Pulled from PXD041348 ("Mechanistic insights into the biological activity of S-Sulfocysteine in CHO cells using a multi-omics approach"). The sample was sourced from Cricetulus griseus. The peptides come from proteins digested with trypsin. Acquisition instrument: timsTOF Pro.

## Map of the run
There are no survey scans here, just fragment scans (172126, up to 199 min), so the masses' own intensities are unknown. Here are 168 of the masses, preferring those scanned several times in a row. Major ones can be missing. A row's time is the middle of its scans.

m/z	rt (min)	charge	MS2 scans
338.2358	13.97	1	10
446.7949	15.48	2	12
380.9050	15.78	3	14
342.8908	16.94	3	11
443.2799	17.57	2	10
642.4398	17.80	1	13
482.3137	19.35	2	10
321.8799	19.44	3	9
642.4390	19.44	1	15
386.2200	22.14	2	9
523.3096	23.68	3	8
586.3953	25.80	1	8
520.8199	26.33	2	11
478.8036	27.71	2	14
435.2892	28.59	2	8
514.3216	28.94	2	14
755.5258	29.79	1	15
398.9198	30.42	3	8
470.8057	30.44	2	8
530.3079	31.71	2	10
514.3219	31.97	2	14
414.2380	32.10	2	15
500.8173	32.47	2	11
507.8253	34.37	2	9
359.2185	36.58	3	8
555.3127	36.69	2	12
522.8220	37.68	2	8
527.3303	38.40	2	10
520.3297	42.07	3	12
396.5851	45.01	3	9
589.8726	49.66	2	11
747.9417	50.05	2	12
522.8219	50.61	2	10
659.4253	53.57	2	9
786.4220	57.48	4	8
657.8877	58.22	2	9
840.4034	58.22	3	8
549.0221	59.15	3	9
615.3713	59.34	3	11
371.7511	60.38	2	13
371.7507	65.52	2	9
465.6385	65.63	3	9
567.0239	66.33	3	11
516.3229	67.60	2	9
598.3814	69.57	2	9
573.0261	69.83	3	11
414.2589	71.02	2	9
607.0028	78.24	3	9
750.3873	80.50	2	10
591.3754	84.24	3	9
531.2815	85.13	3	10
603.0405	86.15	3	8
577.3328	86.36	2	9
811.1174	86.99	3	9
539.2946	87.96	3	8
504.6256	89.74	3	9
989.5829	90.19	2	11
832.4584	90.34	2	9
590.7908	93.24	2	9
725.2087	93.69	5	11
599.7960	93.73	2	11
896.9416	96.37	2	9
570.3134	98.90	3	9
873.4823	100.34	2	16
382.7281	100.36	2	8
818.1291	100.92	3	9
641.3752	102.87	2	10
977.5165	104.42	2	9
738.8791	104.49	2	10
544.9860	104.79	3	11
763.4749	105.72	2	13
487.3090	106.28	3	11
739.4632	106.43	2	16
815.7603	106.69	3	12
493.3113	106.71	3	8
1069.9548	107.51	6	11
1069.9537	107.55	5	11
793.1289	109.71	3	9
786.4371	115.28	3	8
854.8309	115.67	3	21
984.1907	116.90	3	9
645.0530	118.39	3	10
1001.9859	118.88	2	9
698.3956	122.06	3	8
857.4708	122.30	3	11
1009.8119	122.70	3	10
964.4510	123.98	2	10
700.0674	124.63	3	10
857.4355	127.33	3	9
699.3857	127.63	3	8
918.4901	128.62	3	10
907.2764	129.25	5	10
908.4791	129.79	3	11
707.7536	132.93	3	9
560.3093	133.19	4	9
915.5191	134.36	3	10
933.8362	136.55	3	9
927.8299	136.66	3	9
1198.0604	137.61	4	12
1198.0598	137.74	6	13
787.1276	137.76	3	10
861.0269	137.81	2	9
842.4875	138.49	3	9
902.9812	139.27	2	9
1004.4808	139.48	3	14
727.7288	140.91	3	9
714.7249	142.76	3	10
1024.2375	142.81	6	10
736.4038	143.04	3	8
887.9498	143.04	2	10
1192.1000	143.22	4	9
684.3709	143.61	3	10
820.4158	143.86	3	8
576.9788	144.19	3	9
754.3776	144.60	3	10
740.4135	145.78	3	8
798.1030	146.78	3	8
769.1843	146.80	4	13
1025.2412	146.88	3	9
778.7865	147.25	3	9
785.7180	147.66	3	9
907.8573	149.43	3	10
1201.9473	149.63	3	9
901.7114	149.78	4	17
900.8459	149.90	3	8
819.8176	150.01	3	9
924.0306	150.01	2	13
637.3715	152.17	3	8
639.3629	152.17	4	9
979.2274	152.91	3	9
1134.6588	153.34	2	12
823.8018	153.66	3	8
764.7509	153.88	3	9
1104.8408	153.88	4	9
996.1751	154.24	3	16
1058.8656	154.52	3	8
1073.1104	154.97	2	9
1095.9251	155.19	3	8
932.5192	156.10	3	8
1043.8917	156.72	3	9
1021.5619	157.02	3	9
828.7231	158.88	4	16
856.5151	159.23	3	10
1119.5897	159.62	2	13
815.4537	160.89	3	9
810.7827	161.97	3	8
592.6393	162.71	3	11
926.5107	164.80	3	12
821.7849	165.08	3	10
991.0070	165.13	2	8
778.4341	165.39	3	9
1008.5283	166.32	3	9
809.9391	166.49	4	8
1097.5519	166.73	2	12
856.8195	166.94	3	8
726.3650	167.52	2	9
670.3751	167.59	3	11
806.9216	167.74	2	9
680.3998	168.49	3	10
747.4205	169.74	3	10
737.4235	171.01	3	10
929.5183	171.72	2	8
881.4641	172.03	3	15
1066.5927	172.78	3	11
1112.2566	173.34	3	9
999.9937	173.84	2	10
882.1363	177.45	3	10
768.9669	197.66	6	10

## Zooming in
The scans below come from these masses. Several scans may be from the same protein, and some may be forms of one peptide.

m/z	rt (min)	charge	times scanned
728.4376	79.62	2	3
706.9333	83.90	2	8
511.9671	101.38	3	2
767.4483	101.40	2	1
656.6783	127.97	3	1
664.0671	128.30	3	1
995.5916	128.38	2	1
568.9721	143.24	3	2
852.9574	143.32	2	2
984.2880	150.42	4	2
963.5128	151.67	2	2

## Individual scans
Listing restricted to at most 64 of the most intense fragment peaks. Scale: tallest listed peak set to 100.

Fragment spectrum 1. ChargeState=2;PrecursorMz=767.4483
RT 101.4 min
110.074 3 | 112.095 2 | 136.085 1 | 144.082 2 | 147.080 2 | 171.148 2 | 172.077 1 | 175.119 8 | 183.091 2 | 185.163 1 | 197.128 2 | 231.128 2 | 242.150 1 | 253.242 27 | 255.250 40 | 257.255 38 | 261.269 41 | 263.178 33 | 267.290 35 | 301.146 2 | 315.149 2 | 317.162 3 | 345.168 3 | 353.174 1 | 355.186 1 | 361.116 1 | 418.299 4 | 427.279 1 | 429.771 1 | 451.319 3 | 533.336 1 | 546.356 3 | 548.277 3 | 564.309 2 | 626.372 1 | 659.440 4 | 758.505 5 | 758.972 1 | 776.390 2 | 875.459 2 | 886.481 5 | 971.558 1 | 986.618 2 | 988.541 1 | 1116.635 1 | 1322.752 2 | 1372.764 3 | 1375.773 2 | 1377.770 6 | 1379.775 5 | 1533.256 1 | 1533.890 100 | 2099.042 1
Peak identities:
175.119  y1
548.277  y5
776.390  y7
875.459  y8
988.541  y9
418.299  b1
546.356  b2
659.440  b3
758.505  b4
986.618  b6
1533.890  p
Peptide matches: {"[+304.2071]-LQLVVESSAQR": 0.90}
From: Coiled-coil domain-containing protein 22 (Ccdc22, A0A061HUX4)

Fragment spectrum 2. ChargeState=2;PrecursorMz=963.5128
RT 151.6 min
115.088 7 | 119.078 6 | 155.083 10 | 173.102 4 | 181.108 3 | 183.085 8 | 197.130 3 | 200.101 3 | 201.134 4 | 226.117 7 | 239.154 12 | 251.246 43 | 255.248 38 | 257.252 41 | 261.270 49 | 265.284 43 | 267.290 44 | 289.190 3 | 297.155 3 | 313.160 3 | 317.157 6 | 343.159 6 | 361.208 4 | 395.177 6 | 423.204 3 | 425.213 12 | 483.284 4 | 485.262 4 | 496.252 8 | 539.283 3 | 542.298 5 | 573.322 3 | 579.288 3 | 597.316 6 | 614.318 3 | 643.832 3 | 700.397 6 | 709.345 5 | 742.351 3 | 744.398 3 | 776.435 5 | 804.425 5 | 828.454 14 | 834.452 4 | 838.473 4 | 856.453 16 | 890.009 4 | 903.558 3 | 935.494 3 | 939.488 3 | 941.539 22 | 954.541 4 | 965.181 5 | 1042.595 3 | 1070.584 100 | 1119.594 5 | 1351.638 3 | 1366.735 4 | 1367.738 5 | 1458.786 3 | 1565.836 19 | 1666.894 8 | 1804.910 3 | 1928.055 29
Peak identities:
361.208  y3
856.453  y8
700.397  b3
828.454  b4
941.539  b5
1070.584  b6
1366.735  b9
1565.836  b11
1666.894  b12
542.298  y5-18
614.318  y6-17
1042.595  a6
297.155  int. PQA
425.213  int. PQAQ
496.252  int. PQAQA
1367.738  b9 13C
Peptide matches: {"[+304.2071]-FTFQLEPQAQATQI": 0.99}
From: Coiled-coil domain-containing protein 22 (Ccdc22, A0A061HUX4)

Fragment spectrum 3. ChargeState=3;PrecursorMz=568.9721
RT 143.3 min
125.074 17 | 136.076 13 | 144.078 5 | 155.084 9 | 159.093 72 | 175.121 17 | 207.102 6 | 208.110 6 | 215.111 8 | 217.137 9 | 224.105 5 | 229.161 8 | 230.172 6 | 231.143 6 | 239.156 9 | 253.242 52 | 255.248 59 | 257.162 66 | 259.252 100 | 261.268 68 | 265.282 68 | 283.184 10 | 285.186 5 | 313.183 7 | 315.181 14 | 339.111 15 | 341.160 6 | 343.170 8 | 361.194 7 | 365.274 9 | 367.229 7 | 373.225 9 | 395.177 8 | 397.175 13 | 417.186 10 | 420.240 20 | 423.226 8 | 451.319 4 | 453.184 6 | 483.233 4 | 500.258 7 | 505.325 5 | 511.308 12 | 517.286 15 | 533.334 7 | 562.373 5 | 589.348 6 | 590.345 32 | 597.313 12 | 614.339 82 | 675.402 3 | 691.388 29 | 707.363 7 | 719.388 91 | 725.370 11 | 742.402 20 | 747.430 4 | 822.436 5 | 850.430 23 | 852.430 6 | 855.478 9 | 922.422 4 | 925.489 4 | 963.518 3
Peak identities:
175.121  y1
517.286  y4
614.339  y5
742.402  y6
855.478  y7
420.240  b1
590.345  b3
719.388  b4
850.430  b5
963.518  b6
257.162  y2-17
500.258  y4-17
597.313  y5-17
725.370  y6-17
505.325  a2
691.388  a4
822.436  a5
341.160  int. PWG
159.093  immonium W
Peptide matches: {"[+304.2071]-DLGEMLQPWGVR": 0.99}
From: Coiled-coil domain-containing protein 22 (Ccdc22, A0A061HUX4)

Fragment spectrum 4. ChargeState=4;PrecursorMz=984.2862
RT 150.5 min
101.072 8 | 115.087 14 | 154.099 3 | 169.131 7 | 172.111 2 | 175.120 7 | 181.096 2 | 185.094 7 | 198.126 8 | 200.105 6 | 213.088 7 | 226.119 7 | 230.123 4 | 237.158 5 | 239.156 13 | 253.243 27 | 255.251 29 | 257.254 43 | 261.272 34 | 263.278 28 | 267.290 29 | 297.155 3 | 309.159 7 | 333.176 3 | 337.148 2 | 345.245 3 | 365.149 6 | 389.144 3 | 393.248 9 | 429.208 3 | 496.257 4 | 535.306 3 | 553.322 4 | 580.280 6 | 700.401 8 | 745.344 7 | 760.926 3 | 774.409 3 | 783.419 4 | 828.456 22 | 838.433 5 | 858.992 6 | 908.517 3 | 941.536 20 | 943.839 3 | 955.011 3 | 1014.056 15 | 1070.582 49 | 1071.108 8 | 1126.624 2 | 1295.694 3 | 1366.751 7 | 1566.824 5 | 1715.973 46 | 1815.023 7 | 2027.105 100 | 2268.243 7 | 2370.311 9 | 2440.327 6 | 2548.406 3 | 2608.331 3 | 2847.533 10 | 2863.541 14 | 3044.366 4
Relative to scan 2, this peptide measures about 2008.10 Da heavier. Recurring here: that scan's b3, b4, b5 and b6.
Peak identities:
175.120  y1
745.344  y6
1715.973  y12
1815.023  y13
2027.105  y15
1014.056  y15^2
2268.243  y17
2440.327  y19
553.322  b2
700.401  b3
828.456  b4
941.536  b5
1070.582  b6
1295.694  b8
2847.533  y23-17
213.088  int. PD
226.119  int. PQ
297.155  int. PQA
429.208  int. QATQ
101.072  immonium Q
Peptide matches: {"[+304.2071]-FTFQLEPQAQATQIPDVPVTLQK[+304.2071]PEQDTR": 0.99}
From: Coiled-coil domain-containing protein 22 (Ccdc22, A0A061HUX4)

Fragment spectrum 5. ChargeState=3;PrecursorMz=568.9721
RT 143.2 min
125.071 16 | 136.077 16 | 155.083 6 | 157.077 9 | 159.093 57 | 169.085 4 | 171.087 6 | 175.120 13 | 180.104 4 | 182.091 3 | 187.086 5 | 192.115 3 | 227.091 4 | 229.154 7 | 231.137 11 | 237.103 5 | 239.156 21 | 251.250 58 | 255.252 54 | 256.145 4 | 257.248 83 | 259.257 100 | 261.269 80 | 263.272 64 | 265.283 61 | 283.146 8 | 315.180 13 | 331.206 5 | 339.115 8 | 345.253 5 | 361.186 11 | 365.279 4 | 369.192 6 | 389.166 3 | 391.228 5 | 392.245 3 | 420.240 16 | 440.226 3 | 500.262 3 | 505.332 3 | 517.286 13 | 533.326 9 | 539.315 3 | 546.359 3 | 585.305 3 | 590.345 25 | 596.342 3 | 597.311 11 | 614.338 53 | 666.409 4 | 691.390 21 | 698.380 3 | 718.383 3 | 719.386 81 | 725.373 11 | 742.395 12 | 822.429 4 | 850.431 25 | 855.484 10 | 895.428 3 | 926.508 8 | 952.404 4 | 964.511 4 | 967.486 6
Same precursor as scan 3 and at about the same time. Recurring here: scan 3's b3, b4, b5, y1, y4, y5, y6 and y7.
Peak identities:
175.120  y1
331.206  y3
517.286  y4
614.338  y5
742.395  y6
855.484  y7
420.240  b1
533.326  b2
590.345  b3
719.386  b4
850.431  b5
500.262  y4-17
597.311  y5-17
725.373  y6-17
392.245  a1
505.332  a2
691.390  a4
822.429  a5
440.226  int. PWGV
159.093  immonium W
Peptide matches: {"[+304.2071]-DLGEMLQPWGVR": 0.99}
From: Coiled-coil domain-containing protein 22 (Ccdc22, A0A061HUX4)

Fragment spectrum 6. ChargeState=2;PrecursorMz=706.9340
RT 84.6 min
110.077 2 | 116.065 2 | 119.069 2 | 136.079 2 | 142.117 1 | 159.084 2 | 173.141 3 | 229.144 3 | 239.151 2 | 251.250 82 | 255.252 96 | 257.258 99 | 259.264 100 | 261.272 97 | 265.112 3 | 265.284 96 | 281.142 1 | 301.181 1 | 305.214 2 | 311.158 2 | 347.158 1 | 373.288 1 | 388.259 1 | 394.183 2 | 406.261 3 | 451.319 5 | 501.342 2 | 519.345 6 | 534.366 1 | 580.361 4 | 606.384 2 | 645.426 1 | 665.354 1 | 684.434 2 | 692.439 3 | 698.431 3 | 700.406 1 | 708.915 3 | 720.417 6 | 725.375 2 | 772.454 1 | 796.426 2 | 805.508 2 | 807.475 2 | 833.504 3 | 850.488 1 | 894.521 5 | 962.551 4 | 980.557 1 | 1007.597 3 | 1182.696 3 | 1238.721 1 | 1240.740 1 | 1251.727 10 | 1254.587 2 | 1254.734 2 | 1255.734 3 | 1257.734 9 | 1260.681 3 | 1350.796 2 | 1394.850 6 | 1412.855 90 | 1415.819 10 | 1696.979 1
Peak identities:
451.319  y1
580.361  y2
894.521  y5
1007.597  y6
406.261  b1
519.345  b2
606.384  b3
720.417  b4
833.504  b5
962.551  b6
805.508  a5
1412.855  p
305.214  tag ion
Peptide matches: {"[+304.2071]-TLSNLEK[+304.2071]": 0.90}
From: Coiled-coil domain-containing protein 22 (Ccdc22, A0A061HUX4)

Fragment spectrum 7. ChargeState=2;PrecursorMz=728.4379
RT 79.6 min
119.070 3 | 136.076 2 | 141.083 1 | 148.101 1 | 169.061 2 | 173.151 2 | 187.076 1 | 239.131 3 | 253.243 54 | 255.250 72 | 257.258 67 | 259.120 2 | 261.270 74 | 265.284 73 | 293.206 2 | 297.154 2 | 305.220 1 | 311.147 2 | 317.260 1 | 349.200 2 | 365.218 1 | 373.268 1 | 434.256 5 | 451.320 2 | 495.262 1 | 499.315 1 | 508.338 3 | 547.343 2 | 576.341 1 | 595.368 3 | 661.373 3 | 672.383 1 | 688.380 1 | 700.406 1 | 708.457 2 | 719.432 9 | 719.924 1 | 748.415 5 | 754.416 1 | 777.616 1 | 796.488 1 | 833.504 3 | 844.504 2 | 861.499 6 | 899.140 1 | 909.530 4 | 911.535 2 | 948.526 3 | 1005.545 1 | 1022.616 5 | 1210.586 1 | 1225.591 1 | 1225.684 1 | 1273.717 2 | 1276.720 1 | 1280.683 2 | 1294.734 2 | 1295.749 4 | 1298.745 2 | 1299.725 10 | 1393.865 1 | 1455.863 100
Peak identities:
451.320  y1
508.338  y2
595.368  y3
708.457  y4
909.530  y6
1022.616  y7
434.256  b1
547.343  b2
661.373  b3
748.415  b4
861.499  b5
948.526  b6
1005.545  b7
833.504  a5
719.432  p-18^2
719.924  p-17^2
1455.863  p
Peptide matches: {"[+304.2071]-EINSLSGK[+304.2071]": 0.90}
From: Coiled-coil domain-containing protein 22 (Ccdc22, A0A061HUX4)

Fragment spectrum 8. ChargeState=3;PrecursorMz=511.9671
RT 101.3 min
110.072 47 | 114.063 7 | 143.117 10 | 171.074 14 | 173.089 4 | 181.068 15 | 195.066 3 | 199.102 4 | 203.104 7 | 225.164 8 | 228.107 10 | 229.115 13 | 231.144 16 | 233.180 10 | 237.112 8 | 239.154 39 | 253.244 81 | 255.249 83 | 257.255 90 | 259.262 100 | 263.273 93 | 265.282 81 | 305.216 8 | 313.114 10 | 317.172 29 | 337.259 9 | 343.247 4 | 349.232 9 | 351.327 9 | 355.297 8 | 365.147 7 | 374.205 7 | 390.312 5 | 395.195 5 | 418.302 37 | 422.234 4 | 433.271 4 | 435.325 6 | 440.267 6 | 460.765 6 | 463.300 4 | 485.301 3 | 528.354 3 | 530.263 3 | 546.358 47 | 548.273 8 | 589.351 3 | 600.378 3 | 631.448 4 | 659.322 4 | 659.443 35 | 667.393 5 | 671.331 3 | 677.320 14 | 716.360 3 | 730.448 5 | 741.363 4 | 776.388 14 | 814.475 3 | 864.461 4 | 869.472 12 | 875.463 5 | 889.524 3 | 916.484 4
The same neutral mass as scan 1, at another charge and at about the same time. Shared peaks include scan 1's b1, b2, b3, y5, y7 and y8.
Peak identities:
548.273  y5
677.320  y6
776.388  y7
875.463  y8
418.302  b1
546.358  b2
659.443  b3
530.263  y5-18
659.322  y6-18
528.354  b2-18
631.448  a3
305.216  tag ion
Peptide matches: {"[+304.2071]-LQLVVESSAQR": 0.98}
From: Coiled-coil domain-containing protein 22 (Ccdc22, A0A061HUX4)

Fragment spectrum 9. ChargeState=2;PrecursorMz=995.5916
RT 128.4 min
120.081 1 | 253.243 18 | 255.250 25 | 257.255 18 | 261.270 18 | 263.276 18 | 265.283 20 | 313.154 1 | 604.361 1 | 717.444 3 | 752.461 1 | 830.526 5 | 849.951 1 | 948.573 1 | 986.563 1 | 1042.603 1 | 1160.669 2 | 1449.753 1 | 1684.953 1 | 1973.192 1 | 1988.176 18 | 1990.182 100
Peak identities:
948.573  y7
1160.669  y9
604.361  b3
717.444  b4
830.526  b5
1042.603  b7
1990.182  p
Peptide matches: {"[+304.2071]-AVELLPDGAANLAK[+304.2071]": 0.90}
From: Coiled-coil domain-containing protein 22 (Ccdc22, A0A061HUX4)

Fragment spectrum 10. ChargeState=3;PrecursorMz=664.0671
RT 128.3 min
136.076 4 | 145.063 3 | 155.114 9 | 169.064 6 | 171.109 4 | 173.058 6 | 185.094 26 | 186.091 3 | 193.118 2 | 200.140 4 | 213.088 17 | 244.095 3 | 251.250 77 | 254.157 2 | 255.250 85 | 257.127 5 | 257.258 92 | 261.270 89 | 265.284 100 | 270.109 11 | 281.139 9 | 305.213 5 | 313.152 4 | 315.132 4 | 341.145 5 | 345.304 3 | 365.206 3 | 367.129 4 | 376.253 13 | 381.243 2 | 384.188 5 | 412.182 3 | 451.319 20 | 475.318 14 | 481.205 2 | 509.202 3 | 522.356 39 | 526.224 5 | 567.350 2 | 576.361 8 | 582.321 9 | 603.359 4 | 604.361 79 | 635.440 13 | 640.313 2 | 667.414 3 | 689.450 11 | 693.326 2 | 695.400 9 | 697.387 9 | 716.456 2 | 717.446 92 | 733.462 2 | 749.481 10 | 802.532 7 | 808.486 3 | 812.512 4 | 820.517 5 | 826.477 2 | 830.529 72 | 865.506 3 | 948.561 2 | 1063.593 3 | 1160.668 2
Same neutral mass as scan 9, in a different charge state and at about the same time. The peaks in common include that scan's b3, b4, b5 and y9.
Peak identities:
451.319  y1
522.356  y2
635.440  y3
749.481  y4
820.517  y5
1063.593  y8
1160.668  y9
376.253  b1
475.318  b2
604.361  b3
717.446  b4
830.529  b5
812.512  b5-18
576.361  a3
689.450  a4
802.532  a5
270.109  int. PDG
315.132  int. DGAA
341.145  int. PDGA
412.182  int. PDGAA
526.224  int. PDGAAN
305.213  tag ion
Peptide matches: {"[+304.2071]-AVELLPDGAANLAK[+304.2071]": 0.99}
From: Coiled-coil domain-containing protein 22 (Ccdc22, A0A061HUX4)
Likely co-fragmented peptide: [+304.2071]-YNILGTNTIMDK[+304.2071] (3+), giving b2 582.321, b3 695.400, y3 697.387, b4 808.486, b5 865.506

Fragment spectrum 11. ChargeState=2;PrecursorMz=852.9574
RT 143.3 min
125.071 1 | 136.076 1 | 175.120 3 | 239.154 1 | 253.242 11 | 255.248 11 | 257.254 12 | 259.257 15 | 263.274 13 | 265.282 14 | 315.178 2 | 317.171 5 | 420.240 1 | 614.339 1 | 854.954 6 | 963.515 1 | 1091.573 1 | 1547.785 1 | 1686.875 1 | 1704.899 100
The same neutral mass as scan 3, at another charge and at about the same time. Recurring here: that scan's b1, b6, y1 and y5.
Peak identities:
175.120  y1
614.339  y5
420.240  b1
963.515  b6
1091.573  b7
1704.899  p
Peptide matches: {"[+304.2071]-DLGEMLQPWGVR": 0.90}
From: Coiled-coil domain-containing protein 22 (Ccdc22, A0A061HUX4)

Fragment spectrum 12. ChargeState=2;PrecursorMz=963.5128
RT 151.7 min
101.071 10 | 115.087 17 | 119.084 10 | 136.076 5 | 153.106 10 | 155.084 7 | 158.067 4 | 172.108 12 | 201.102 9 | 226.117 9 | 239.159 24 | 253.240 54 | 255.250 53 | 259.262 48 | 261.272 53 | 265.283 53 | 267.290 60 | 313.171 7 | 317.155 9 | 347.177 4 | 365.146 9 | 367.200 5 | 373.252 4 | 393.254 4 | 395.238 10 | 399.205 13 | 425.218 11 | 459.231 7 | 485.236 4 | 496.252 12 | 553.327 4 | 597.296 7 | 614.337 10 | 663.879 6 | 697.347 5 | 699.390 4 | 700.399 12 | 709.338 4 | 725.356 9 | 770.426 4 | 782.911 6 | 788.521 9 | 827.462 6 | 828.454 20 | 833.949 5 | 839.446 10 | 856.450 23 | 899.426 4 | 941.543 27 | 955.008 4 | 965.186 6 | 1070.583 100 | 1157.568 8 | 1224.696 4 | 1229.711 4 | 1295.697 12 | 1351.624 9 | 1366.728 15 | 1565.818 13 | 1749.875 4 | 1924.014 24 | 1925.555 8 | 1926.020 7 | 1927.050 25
The same precursor as scan 2 and at about the same time. Shared peaks include scan 2's b3, b4, b5, b6, b9, b11 and y8.
Peak identities:
856.450  y8
553.327  b2
700.399  b3
828.454  b4
941.543  b5
1070.583  b6
1295.697  b8
1366.728  b9
1565.818  b11
955.008  p-17^2
1926.020  p
496.252  int. PQAQA
597.296  int. PQAQAT
101.071  immonium Q
Peptide matches: {"[+304.2071]-FTFQLEPQAQATQI": 0.99}
From: Coiled-coil domain-containing protein 22 (Ccdc22, A0A061HUX4)

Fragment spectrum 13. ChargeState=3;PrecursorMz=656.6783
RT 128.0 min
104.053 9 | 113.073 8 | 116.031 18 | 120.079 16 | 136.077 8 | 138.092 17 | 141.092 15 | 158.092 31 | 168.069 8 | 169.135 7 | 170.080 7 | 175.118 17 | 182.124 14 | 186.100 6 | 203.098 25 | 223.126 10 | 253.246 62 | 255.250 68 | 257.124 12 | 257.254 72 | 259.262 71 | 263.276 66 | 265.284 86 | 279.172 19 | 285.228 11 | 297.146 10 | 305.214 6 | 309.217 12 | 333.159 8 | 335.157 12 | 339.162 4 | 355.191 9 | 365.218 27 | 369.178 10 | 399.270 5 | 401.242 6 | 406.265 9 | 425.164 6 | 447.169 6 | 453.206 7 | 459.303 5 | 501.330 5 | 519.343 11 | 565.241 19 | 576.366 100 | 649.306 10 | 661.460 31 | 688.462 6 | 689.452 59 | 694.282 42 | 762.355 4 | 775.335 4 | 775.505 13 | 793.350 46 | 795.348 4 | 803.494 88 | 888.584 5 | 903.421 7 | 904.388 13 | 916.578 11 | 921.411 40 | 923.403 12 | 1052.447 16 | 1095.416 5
Peak identities:
175.118  y1
565.241  y4
694.282  y5
793.350  y6
921.411  y7
1052.447  y8
406.265  b1
519.343  b2
576.366  b3
689.452  b4
803.494  b5
916.578  b6
158.092  y1-17
447.169  y3-17
775.335  y6-18
904.388  y7-17
501.330  b2-18
661.460  a4
888.584  a6
104.053  immonium M
305.214  tag ion
Peptide matches: {"[+304.2071]-TLGINLMQVETEC[+57.0215]R": 0.99}
From: Coiled-coil domain-containing protein 22 (Ccdc22, A0A061HUX4)

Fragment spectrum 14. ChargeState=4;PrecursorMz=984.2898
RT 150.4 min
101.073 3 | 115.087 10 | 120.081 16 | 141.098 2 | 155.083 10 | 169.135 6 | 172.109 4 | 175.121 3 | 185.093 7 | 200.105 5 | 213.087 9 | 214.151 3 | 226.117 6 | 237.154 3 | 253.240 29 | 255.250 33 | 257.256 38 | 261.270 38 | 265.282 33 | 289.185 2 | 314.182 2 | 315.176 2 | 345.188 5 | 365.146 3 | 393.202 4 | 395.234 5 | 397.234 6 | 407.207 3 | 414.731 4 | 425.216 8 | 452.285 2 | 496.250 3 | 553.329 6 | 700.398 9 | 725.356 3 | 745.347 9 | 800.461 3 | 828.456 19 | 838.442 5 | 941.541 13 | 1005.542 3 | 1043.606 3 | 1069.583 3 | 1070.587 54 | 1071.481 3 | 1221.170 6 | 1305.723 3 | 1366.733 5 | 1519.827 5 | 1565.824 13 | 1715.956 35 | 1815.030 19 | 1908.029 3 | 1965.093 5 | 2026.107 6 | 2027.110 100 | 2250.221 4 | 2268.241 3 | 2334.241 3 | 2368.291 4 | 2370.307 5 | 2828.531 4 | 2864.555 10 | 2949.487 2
The same precursor as scan 4 and at about the same time. Shared peaks include scan 4's b5, b6, y1, y6, y12, y13, y15 and y17.
Peak identities:
175.121  y1
745.347  y6
1305.723  y8
1519.827  y10
1715.956  y12
1815.030  y13
2027.110  y15
2268.241  y17
2864.555  y23
452.285  b1
553.329  b2
700.398  b3
828.456  b4
941.541  b5
1070.587  b6
1366.733  b9
1565.824  b11
1908.029  b14
1005.542  y15-17^2
2250.221  y17-18
800.461  a4
172.109  int. QA-28
185.093  int. PD-28
200.105  int. QA
213.087  int. PD
226.117  int. PQ
425.216  int. PQAQ
496.250  int. PQAQA
120.081  immonium F
Peptide matches: {"[+304.2071]-FTFQLEPQAQATQIPDVPVTLQK[+304.2071]PEQDTR": 0.99}
From: Coiled-coil domain-containing protein 22 (Ccdc22, A0A061HUX4)

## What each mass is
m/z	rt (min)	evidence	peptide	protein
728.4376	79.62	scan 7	[+304.2071]-EINSLSGK[+304.2071]	Ccdc22
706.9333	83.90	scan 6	[+304.2071]-TLSNLEK[+304.2071]	Ccdc22
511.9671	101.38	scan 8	[+304.2071]-LQLVVESSAQR	Ccdc22
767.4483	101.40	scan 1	[+304.2071]-LQLVVESSAQR	Ccdc22
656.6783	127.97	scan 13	[+304.2071]-TLGINLMQVETEC[+57.0215]R	Ccdc22
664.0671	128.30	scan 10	[+304.2071]-AVELLPDGAANLAK[+304.2071]	Ccdc22
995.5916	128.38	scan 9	[+304.2071]-AVELLPDGAANLAK[+304.2071]	Ccdc22
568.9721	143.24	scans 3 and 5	[+304.2071]-DLGEMLQPWGVR	Ccdc22
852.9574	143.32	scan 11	[+304.2071]-DLGEMLQPWGVR	Ccdc22
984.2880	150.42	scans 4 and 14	[+304.2071]-FTFQLEPQAQATQIPDVPVTLQK[+304.2071]PEQDTR	Ccdc22
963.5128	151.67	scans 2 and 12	[+304.2071]-FTFQLEPQAQATQI	Ccdc22

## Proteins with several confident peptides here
- Scans 1, 2, 3, 4, 5, 6, 7, 8, 9, 10, 11, 12, 13 and 14: 8 peptides of Coiled-coil domain-containing protein 22 (Ccdc22, A0A061HUX4). These scans cover residues 271-282, 299-327, 357-370, 389-413, 524-531 and 599-605 of its 627 residues.